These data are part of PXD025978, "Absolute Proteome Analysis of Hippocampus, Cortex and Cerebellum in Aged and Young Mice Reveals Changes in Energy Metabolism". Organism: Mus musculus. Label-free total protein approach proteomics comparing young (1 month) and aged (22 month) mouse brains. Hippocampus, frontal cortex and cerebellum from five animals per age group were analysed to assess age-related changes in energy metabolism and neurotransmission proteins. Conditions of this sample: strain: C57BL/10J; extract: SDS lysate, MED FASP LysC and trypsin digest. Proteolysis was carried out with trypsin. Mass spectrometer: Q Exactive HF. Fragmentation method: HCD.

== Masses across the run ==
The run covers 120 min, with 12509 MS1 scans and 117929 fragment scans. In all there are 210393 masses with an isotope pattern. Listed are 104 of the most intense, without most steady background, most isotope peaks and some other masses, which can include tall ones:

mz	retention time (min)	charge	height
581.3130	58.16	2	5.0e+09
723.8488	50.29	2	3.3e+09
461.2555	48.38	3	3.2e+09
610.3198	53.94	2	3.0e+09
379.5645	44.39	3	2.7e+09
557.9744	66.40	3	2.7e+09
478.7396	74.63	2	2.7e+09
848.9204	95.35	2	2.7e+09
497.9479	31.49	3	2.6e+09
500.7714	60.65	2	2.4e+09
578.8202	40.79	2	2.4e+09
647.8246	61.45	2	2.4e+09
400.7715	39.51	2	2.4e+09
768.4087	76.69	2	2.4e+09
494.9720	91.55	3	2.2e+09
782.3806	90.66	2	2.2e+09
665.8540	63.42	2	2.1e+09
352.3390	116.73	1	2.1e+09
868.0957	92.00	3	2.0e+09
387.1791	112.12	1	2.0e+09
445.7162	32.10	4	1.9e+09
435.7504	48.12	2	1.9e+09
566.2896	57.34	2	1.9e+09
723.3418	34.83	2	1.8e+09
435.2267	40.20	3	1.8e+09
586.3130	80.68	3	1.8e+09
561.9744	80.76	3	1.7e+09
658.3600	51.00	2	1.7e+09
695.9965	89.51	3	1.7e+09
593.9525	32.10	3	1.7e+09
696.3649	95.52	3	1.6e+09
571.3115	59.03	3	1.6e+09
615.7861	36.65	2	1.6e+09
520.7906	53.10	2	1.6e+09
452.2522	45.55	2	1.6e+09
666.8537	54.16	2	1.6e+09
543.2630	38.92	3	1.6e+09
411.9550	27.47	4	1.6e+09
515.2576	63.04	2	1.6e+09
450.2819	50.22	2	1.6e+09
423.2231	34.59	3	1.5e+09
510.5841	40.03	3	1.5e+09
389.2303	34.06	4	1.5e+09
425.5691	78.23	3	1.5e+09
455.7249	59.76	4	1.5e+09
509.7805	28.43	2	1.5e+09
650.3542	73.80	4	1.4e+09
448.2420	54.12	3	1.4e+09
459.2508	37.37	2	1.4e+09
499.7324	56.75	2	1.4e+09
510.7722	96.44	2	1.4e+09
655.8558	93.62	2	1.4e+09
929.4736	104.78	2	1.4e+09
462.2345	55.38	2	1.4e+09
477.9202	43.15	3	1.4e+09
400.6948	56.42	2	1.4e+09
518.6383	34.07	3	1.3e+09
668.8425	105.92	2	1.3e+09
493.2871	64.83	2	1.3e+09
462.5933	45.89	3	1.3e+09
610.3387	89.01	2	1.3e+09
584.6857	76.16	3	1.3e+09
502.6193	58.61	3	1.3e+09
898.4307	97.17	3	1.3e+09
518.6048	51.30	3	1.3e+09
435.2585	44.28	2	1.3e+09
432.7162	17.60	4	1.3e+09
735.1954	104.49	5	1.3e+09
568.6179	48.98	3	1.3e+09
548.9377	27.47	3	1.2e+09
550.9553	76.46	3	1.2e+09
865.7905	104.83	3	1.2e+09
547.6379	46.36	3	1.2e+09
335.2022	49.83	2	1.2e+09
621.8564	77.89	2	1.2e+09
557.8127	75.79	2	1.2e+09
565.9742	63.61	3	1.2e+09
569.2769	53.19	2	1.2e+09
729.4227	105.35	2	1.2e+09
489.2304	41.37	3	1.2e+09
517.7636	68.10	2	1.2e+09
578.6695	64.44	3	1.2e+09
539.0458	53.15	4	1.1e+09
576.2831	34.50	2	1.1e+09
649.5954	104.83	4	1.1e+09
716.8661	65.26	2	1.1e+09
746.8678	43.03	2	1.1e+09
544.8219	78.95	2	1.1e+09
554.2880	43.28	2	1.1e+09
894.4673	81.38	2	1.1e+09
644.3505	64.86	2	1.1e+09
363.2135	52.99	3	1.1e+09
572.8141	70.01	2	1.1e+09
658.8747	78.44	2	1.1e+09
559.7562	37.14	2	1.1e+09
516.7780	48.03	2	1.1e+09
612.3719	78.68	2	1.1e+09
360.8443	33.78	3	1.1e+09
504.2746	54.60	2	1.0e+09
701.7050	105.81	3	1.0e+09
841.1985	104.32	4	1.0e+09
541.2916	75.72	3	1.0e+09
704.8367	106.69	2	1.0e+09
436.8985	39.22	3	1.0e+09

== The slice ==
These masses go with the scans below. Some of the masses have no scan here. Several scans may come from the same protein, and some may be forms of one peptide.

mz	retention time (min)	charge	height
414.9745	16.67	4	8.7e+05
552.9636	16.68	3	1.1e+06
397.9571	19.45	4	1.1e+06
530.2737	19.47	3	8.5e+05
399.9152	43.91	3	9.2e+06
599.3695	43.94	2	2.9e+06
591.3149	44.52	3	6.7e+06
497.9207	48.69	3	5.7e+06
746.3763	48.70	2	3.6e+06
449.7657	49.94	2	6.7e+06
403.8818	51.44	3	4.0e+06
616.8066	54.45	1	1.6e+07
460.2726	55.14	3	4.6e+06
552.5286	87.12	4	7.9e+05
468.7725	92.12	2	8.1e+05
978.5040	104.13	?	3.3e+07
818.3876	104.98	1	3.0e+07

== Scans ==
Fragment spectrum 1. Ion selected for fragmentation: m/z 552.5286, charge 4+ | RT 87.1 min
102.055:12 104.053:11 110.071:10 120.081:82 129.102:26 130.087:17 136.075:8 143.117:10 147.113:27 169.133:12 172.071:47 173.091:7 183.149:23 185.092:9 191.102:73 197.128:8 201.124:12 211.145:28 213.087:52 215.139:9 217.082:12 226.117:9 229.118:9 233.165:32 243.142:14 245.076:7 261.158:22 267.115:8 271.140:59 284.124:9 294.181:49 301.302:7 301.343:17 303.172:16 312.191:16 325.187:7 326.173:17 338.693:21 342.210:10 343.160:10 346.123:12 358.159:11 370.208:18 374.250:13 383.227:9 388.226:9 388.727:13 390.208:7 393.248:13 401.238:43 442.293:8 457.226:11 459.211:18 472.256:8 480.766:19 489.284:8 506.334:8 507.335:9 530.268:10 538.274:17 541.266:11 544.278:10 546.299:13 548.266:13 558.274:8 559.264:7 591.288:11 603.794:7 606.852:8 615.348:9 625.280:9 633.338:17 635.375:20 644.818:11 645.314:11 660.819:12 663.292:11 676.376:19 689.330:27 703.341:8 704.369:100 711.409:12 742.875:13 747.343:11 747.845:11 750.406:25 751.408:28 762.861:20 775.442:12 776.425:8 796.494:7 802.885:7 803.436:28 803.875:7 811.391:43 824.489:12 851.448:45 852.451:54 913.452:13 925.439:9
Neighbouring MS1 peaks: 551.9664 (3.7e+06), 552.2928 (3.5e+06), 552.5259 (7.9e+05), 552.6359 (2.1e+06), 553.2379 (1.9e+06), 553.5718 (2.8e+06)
Call: LFPDLPFGNMDSDRVEARK - high
From: Sorting nexin-19 (Snx19, Q6P4T1)
What each peak is: 120.081 is imm F, 811.391 is y14++, 233.165 is a2+, 689.330 is y12++, 147.113 is y1+, 129.102 is y1-H2O+, 261.158 is b2+, 762.861 is y13++, 480.766 is y8++, 326.173 is internal-PDL, 538.274 is y9++, 130.087 is y1-NH3+, 243.142 is y4-H2O++, 374.250 is y3+, 548.266 is prec-NH3++++, 660.819 is y11++, 102.055 is imm E, 104.053 is imm M, 541.266 is y14+++, 925.439 is y16++, 472.256 is y8-NH3++, 802.885 is y14-NH3++, 603.794 is y10++

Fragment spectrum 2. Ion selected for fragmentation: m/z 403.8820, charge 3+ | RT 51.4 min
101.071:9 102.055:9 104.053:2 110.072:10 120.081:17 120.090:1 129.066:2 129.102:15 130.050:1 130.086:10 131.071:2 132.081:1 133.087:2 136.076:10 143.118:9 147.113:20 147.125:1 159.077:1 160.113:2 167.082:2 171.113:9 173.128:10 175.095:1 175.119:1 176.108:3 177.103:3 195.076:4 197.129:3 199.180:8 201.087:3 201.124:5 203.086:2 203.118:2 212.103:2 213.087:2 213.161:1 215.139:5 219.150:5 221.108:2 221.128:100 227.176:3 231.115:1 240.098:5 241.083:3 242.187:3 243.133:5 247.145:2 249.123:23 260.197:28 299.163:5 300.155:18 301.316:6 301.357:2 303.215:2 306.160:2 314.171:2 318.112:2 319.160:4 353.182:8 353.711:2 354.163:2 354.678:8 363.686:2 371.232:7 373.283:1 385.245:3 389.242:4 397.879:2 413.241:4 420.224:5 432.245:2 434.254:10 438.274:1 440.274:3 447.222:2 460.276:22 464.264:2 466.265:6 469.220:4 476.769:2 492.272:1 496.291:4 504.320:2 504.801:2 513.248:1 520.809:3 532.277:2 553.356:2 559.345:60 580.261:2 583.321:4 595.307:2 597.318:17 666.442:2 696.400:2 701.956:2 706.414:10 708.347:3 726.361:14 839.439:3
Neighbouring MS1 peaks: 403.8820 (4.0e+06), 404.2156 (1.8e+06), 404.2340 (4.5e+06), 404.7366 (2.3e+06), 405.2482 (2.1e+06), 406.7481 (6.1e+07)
Call: QELLEYMRK - high
From: Calcium-binding and coiled-coil domain-containing protein 1 (Calcoco1, Q8CGU1)
What each peak is: 147.113 is y1+, 597.318 is y4+, 129.102 is y1-H2O+, 726.361 is y5+, 136.076 is imm Y, 434.254 is y3+, 130.086 is y1-NH3+, 101.071 is a1+, 102.055 is imm E, 353.182 is b3-H2O+, 354.678 is y5-H2O++, 466.265 is b4-H2O+, 240.098 is b2-H2O+, 420.224 is y6++, 299.163 is y4++, 839.439 is y6+, 241.083 is b2-NH3+, 708.347 is y5-H2O+, 595.307 is b5-H2O+, 303.215 is y2+, 104.053 is imm M, 363.686 is y5++, 397.879 is prec-H2O+++, 476.769 is y7++, 354.163 is b3-NH3+

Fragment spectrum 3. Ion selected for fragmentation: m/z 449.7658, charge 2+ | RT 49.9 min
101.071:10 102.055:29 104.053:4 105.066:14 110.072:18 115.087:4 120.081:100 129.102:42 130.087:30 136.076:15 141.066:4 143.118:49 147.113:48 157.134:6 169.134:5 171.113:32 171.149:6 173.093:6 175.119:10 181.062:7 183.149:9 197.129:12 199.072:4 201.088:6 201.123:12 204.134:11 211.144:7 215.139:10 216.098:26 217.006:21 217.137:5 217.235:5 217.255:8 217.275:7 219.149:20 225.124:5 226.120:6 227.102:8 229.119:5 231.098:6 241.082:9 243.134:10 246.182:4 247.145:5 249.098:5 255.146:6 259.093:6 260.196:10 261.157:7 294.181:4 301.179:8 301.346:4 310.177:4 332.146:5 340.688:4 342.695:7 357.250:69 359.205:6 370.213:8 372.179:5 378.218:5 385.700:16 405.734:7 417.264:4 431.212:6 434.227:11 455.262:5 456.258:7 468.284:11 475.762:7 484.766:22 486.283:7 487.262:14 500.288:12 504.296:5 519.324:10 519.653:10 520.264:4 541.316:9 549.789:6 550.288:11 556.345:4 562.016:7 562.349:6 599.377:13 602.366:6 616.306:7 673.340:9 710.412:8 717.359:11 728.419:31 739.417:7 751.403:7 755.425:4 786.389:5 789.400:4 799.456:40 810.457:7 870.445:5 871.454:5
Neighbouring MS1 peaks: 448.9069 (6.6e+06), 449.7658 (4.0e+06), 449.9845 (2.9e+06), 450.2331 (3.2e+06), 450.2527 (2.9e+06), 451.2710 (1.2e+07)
Call: VAELEPLK - high
From: Calcium-binding and coiled-coil domain-containing protein 1 (Calcoco1, Q8CGU1)
What each peak is: 357.250 is y3+, 143.118 is a2+, 147.113 is y1+, 129.102 is y1-H2O+, 799.456 is y7+, 171.113 is b2+, 728.419 is y6+, 130.087 is y1-NH3+, 102.055 is imm E, 599.377 is y5+, 468.284 is y4-H2O+, 260.196 is y2+, 710.412 is y6-H2O+, 372.179 is internal-ELE

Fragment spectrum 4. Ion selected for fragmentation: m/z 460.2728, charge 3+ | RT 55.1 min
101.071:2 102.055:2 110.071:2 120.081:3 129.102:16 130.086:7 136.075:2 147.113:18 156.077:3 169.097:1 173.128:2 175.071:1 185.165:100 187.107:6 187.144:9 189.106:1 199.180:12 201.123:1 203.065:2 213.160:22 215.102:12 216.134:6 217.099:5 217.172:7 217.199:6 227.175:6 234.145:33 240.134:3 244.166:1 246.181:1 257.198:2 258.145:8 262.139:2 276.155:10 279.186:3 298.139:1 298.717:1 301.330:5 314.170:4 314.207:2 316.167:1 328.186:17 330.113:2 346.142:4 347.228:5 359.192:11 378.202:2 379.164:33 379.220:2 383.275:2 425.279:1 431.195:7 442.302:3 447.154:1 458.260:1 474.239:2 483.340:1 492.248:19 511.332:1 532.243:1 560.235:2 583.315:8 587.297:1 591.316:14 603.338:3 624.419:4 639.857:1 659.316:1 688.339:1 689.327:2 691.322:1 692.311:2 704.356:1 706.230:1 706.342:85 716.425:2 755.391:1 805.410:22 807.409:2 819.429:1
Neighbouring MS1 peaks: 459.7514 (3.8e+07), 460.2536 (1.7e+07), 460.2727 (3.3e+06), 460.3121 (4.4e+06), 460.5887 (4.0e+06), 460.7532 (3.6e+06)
Call: LLRIQPAEVPDK - fairly high
From: Sorting nexin-19 (Snx19, Q6P4T1)
What each peak is: 147.113 is y1+, 129.102 is y1-H2O+, 199.180 is a2+, 359.192 is y3+, 130.086 is y1-NH3+, 227.175 is b2+, 624.419 is b5+, 262.139 is y2+, 102.055 is imm E, 101.071 is imm Q, 383.275 is b3+, 378.202 is y7++, 458.260 is y4+, 587.297 is y5+, 755.391 is y7+
Another precursor seems to contribute: LVDVICEK, charge 2, m/z 459.75; its peaks: 213.160 is b2+, 276.155 is y2+, 328.186 is b3+, 379.164 is y3+, 492.248 is y4+, 591.316 is y5+, 706.342 is y6+, 805.410 is y7+

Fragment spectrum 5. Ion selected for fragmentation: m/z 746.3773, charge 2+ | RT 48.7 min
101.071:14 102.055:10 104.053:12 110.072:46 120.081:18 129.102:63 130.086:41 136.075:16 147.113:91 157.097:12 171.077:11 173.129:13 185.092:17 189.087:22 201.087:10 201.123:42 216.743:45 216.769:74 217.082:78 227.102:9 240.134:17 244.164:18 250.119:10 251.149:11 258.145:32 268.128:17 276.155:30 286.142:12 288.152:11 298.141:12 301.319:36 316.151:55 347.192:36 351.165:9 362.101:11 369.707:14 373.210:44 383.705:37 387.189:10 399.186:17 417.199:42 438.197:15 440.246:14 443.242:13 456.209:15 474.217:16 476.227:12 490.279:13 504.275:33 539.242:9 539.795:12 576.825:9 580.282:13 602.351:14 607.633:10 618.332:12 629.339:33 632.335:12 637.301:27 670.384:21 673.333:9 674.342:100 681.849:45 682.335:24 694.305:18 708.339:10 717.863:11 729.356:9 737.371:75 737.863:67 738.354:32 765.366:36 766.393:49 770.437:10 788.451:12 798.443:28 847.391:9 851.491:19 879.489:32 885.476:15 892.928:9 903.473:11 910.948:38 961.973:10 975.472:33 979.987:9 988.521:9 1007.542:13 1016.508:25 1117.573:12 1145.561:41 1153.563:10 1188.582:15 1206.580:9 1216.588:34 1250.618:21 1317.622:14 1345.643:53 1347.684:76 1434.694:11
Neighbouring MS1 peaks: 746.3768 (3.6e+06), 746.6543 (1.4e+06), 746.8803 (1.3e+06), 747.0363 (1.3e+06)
Call: ERTGLLQSMEAEK - high
From: Calcium-binding and coiled-coil domain-containing protein 1 (Calcoco1, Q8CGU1)
What each peak is: 147.113 is y1+, 737.371 is prec-H2O++, 737.863 is prec-NH3++, 129.102 is y1-H2O+, 1345.643 is b12+, 681.849 is y12++, 1145.561 is b10+, 130.086 is y1-NH3+, 347.192 is y3+, 1216.588 is b11+, 258.145 is y2-H2O+, 276.155 is y2+, 798.443 is b7+, 1016.508 is b9+, 670.384 is b6+, 694.305 is y6+, 885.476 is b8+, 1188.582 is y11-H2O+, 101.071 is imm Q, 443.242 is b8++, 104.053 is imm M, 476.227 is y4+, 102.055 is a1+, 1206.580 is y11+, 988.521 is a9+, 673.333 is b12++
Another precursor seems to contribute: TDVTPSTTSPPSYDSVTKPEK, charge 3, m/z 746.36; its peaks: 217.082 is b2+, 316.151 is b3+, 373.210 is y3+, 417.199 is b4+, 602.351 is y5+, 788.451 is y7+, 903.473 is y8+, 1153.563 is y10+, 1250.618 is y11+

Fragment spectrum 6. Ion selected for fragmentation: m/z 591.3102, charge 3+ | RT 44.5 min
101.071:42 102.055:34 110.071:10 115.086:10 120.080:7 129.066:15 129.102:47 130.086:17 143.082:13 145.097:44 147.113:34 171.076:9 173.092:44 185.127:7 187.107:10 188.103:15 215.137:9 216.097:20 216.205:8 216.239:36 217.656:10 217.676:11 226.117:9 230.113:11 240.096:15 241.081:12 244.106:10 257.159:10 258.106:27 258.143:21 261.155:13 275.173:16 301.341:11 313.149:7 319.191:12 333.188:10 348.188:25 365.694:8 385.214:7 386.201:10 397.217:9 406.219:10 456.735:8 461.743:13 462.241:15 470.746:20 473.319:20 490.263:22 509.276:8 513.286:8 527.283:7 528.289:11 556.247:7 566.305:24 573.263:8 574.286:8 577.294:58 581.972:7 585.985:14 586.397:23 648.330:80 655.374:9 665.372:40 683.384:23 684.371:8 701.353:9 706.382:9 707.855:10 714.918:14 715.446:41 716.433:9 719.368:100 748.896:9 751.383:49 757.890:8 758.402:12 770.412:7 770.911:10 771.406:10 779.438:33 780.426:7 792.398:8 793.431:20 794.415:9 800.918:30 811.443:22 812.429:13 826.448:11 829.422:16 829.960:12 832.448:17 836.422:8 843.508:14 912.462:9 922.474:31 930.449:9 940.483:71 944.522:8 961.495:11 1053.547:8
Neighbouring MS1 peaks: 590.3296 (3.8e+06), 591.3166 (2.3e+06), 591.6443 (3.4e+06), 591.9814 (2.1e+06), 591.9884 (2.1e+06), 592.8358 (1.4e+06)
Call: EQLRGVQELAASSQQK - fairly high
From: Calcium-binding and coiled-coil domain-containing protein 1 (Calcoco1, Q8CGU1)
What each peak is: 719.368 is y7+, 648.330 is y6+, 940.483 is b8+, 577.294 is y5+, 129.102 is y1-H2O+, 101.071 is imm Q, 665.372 is b6-H2O+, 102.055 is a1+, 147.113 is y1+, 922.474 is b8-H2O+, 258.106 is b2+, 566.305 is b5-H2O+, 683.384 is b6+, 490.263 is y4+, 811.443 is b7+, 258.143 is y2-NH3+, 793.431 is b7-H2O+, 216.097 is internal-SQ, 470.746 is b8++, 832.448 is y8+, 130.086 is y1-NH3+, 275.173 is y2+, 240.096 is b2-H2O+, 188.103 is internal-SQ-CO, 462.241 is b8-H2O++ isotope, 143.082 is internal-AA, 461.743 is b8-H2O++, 241.081 is b2-NH3+, 230.113 is a2+, 961.495 is y9+, 386.201 is y3-NH3+, 333.188 is b6-H2O++, 115.086 is internal-AA-CO, 257.159 is y2-H2O+, 397.217 is b7-H2O++, 794.415 is b7-NH3+, 701.353 is y7-H2O+, 185.127 is internal-LA, 527.283 is b9++

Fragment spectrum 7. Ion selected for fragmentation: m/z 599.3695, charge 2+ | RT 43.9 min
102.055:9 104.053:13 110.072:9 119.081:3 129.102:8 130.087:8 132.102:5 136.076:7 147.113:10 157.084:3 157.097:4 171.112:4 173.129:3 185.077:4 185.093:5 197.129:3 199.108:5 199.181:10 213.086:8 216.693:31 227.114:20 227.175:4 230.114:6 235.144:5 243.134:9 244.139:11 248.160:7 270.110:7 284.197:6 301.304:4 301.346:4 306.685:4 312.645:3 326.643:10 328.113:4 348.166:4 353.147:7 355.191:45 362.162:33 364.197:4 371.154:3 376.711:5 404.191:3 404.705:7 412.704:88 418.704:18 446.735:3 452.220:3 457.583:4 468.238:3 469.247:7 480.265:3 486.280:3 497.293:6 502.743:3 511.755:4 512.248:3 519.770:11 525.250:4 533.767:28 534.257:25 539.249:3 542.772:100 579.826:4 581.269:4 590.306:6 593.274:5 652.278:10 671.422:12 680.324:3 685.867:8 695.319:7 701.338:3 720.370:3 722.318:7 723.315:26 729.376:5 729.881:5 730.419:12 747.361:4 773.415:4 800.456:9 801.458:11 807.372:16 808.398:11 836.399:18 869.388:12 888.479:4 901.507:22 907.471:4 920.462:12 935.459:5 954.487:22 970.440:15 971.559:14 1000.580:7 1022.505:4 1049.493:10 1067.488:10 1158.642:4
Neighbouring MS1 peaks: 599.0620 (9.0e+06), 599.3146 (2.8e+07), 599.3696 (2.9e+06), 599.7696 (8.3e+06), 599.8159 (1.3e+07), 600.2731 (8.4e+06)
Call: ILGLAPSRAATK - fairly high
From: Calcium load-activated calcium channel (Tmco1, Q921L3)
What each peak is: 971.559 is y10+, 730.419 is y7+, 801.458 is y8+, 147.113 is y1+, 199.181 is a2+, 129.102 is y1-H2O+, 130.087 is y1-NH3+, 248.160 is y2+, 284.197 is b3+, 227.175 is b2+, 486.280 is y10++
Another precursor seems to contribute: HRDGGEALVSPDGTVTEAPRTVK, charge 4, m/z 598.81; its peaks: 652.278 is b6+, 671.422 is y6+, 723.315 is b7+, 800.456 is y7+, 836.399 is b8+, 901.507 is y8+, 1000.580 is y9+, 1022.505 is b10+, 1158.642 is y11+

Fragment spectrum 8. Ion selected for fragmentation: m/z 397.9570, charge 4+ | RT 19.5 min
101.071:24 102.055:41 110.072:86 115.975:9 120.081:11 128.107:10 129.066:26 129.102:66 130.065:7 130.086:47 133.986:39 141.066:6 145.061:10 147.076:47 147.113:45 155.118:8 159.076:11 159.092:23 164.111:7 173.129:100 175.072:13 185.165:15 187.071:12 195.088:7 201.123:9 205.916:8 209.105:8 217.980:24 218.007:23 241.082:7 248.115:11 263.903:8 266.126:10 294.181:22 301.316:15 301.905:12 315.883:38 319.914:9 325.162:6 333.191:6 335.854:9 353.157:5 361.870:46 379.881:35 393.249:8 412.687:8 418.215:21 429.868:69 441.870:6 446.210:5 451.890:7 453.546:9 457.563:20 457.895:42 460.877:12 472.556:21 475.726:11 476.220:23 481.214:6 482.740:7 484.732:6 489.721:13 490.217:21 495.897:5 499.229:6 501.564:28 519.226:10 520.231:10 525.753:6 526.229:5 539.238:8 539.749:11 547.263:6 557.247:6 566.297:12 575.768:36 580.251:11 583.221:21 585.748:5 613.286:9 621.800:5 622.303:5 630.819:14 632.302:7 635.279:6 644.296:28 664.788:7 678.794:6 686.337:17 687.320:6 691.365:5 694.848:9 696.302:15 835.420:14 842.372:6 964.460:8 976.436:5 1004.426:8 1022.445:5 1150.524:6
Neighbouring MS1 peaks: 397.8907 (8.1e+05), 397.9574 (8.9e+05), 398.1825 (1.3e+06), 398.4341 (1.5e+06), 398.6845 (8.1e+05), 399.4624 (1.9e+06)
Call: TVQEERTQSHVFK - high
From: Calcium-binding and coiled-coil domain-containing protein 1 (Calcoco1, Q8CGU1)
What each peak is: 173.129 is a2+, 110.072 is imm H, 129.102 is y1-H2O+, 130.086 is y1-NH3+, 147.113 is y1+, 102.055 is imm E, 101.071 is imm Q, 294.181 is y2+, 686.337 is y11-NH3++, 630.819 is y10++, 566.297 is y9++, 120.081 is imm F, 201.123 is b2+, 694.848 is y11++, 393.249 is y3+, 353.157 is internal-QSH, 622.303 is y10-NH3++

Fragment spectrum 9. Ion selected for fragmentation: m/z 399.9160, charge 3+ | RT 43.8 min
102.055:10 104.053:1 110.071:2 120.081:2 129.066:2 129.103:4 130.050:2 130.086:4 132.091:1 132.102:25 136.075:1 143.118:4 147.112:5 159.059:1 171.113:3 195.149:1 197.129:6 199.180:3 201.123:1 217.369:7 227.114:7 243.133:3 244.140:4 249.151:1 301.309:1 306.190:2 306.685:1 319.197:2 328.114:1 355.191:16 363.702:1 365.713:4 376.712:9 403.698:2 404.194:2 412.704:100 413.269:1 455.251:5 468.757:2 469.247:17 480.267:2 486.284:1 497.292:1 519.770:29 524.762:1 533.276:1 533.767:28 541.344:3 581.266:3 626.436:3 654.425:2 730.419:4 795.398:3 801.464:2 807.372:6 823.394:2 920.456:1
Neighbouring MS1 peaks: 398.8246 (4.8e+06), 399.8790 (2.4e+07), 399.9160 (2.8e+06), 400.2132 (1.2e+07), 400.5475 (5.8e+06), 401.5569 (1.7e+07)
Same neutral mass as scan 7, at another charge and at about the same time. Recurring here: that scan's y1+, y7+, y8+ and y10++.
Call: ILGLAPSRAATK - fairly high
From: Calcium load-activated calcium channel (Tmco1, Q921L3)
What each peak is: 147.112 is y1+, 730.419 is y7+, 129.103 is y1-H2O+, 365.713 is y7++, 130.086 is y1-NH3+, 199.180 is a2+, 801.464 is y8+, 319.197 is y3+, 486.284 is y10++

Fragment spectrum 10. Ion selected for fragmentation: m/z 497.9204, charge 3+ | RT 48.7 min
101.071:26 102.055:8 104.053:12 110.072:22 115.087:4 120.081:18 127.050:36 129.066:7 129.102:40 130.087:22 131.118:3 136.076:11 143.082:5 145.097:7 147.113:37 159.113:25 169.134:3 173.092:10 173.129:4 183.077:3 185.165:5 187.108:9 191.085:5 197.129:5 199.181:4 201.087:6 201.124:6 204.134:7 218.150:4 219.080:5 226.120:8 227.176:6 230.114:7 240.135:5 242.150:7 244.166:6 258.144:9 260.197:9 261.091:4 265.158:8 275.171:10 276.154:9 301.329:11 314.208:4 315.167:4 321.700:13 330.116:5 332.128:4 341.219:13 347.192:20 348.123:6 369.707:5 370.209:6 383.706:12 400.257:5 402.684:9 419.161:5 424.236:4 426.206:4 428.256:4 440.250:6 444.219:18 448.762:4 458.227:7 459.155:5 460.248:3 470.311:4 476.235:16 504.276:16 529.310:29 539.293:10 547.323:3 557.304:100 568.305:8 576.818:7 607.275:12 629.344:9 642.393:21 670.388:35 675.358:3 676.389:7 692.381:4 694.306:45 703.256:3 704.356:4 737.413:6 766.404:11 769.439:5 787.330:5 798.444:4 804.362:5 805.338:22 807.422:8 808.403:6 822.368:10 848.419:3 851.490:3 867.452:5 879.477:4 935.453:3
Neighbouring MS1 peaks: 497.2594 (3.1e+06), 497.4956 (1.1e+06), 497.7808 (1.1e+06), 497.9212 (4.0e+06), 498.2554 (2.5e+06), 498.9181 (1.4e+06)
The same neutral mass as scan 5, in a different charge state and at about the same time. Recurring here: that scan's b6+, b7+, y1+, y2+, y3+, y4+ and y6+.
Call: ERTGLLQSMEAEK - high
From: Calcium-binding and coiled-coil domain-containing protein 1 (Calcoco1, Q8CGU1)
What each peak is: 557.304 is b5+, 694.306 is y6+, 129.102 is y1-H2O+, 147.113 is y1+, 670.388 is b6+, 529.310 is a5+, 101.071 is imm Q, 805.338 is y7-NH3+, 130.087 is y1-NH3+, 642.393 is a6+, 347.192 is y3+, 444.219 is b4+, 476.235 is y4+, 104.053 is imm M, 607.275 is y5+, 539.293 is b5-H2O+, 822.368 is y7+, 276.154 is y2+, 402.684 is y7-H2O++, 258.144 is y2-H2O+, 102.055 is a1+, 458.227 is y4-H2O+, 348.123 is internal-SME, 419.161 is internal-SMEA, 804.362 is y7-H2O+, 798.444 is b7+, 426.206 is b4-H2O+, 332.128 is internal-MEA, 935.453 is y8+

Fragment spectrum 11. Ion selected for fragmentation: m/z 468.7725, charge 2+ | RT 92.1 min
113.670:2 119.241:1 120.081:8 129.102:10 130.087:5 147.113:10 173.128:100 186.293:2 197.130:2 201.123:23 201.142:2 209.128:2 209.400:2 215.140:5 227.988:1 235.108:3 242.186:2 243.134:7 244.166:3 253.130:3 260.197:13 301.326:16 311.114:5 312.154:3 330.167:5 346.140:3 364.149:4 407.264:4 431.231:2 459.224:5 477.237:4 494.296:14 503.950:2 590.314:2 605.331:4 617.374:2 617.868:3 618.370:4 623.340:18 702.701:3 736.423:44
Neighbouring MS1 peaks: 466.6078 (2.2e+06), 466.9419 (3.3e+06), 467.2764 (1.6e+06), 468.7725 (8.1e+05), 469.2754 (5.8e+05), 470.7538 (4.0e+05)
Call: SLLESFLK - high
From: Sorting nexin-19 (Snx19, Q6P4T1)
What each peak is: 173.128 is a2+, 736.423 is y6+, 201.123 is b2+, 623.340 is y5+, 494.296 is y4+, 260.197 is y2+, 147.113 is y1+, 129.102 is y1-H2O+, 120.081 is imm F, 243.134 is internal-LE, 130.087 is y1-NH3+, 215.140 is internal-LE-CO, 330.167 is internal-LES, 407.264 is y3+, 364.149 is internal-ESF, 477.237 is internal-LESF, 605.331 is y5-H2O+, 235.108 is internal-SF, 312.154 is internal-LES-H2O, 346.140 is internal-ESF-H2O, 242.186 is y2-H2O+

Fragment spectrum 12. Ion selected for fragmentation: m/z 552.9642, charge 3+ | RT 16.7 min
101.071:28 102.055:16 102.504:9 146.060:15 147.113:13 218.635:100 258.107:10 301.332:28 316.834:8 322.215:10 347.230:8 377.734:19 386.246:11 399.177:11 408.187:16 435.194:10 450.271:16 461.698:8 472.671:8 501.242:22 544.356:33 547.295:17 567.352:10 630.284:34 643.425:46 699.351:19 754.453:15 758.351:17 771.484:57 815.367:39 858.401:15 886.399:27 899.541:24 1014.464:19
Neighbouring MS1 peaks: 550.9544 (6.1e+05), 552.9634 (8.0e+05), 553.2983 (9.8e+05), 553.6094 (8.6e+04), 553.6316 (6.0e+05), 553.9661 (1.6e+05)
Call: SRQEEQGAQVQRLK - high
From: Calcium-binding and coiled-coil domain-containing protein 1 (Calcoco1, Q8CGU1)
What each peak is: 771.484 is y6+, 643.425 is y5+, 815.367 is b7+, 630.284 is b5+, 544.356 is y4+, 101.071 is imm Q, 886.399 is b8+, 899.541 is y8+, 501.242 is b4+, 377.734 is y6-NH3++, 699.351 is b12++, 1014.464 is b9+, 758.351 is b6+, 547.295 is prec-NH3+++, 450.271 is y8++, 102.055 is imm E, 408.187 is b7++, 858.401 is a8+, 754.453 is y6-NH3+, 147.113 is y1+, 386.246 is y6++, 399.177 is b7-H2O++, 435.194 is b8-NH3++, 258.107 is internal-QE, 322.215 is y5++

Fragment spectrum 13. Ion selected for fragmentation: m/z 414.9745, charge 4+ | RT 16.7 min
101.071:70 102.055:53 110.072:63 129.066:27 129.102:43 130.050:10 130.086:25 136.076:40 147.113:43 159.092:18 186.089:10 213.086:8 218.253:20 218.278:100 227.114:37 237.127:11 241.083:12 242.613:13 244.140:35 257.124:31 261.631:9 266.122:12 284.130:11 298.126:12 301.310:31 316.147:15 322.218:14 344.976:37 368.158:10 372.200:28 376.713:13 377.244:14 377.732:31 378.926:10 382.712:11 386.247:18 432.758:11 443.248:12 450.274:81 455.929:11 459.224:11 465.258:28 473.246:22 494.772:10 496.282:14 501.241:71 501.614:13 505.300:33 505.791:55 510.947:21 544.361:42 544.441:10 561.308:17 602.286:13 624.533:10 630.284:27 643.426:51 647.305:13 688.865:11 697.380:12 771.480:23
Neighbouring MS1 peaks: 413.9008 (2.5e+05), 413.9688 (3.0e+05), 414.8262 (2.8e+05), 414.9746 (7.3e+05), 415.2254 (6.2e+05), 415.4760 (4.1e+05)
Same neutral mass as scan 12, at another charge and at about the same time. The peaks in common include scan 12's b5+, y1+, y4+, y5+, y5++, y6+, y6++ and y8++.
Call: SRQEEQGAQVQRLK - high
From: Calcium-binding and coiled-coil domain-containing protein 1 (Calcoco1, Q8CGU1)
What each peak is: 450.274 is y8++, 501.241 is b4+, 101.071 is imm Q, 505.791 is y9-NH3++, 102.055 is imm E, 643.426 is y5+, 147.113 is y1+, 129.102 is y1-H2O+, 544.361 is y4+, 227.114 is b2-NH3+, 244.140 is b2+, 257.124 is internal-QGA, 377.732 is y6-NH3++, 372.200 is b3+, 630.284 is b5+, 130.086 is y1-NH3+, 771.480 is y6+, 473.246 is a4+, 386.247 is y6++, 322.218 is y5++, 242.613 is b4-NH3++, 602.286 is a5+

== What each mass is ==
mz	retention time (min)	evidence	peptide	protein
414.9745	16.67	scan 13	SRQEEQGAQVQRLK	Calcoco1
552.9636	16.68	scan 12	SRQEEQGAQVQRLK	Calcoco1
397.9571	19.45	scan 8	TVQEERTQSHVFK	Calcoco1
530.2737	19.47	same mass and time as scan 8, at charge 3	TVQEERTQSHVFK	Calcoco1
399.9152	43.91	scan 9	ILGLAPSRAATK	Tmco1
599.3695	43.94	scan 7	ILGLAPSRAATK	Tmco1
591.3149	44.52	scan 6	EQLRGVQELAASSQQK	Calcoco1
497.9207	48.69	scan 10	ERTGLLQSMEAEK	Calcoco1
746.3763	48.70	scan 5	ERTGLLQSMEAEK	Calcoco1
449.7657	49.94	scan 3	VAELEPLK	Calcoco1
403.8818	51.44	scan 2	QELLEYMRK	Calcoco1
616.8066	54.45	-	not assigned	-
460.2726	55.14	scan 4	LLRIQPAEVPDK	Snx19
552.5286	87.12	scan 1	LFPDLPFGNMDSDRVEARK	Snx19
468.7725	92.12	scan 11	SLLESFLK	Snx19
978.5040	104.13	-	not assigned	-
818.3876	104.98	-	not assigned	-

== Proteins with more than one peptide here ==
- Scans 1, 4 and 11: 3 peptides of Sorting nexin-19 (Snx19, Q6P4T1). These scans cover residues 617-643 and 779-790 of its 997 residues.
- Scans 2, 3, 5, 6, 8, 10, 12 and 13: 6 peptides of Calcium-binding and coiled-coil domain-containing protein 1 (Calcoco1, Q8CGU1). These scans cover residues 305-318, 335-358, 411-423, 439-451 and 494-502 of its 691 residues.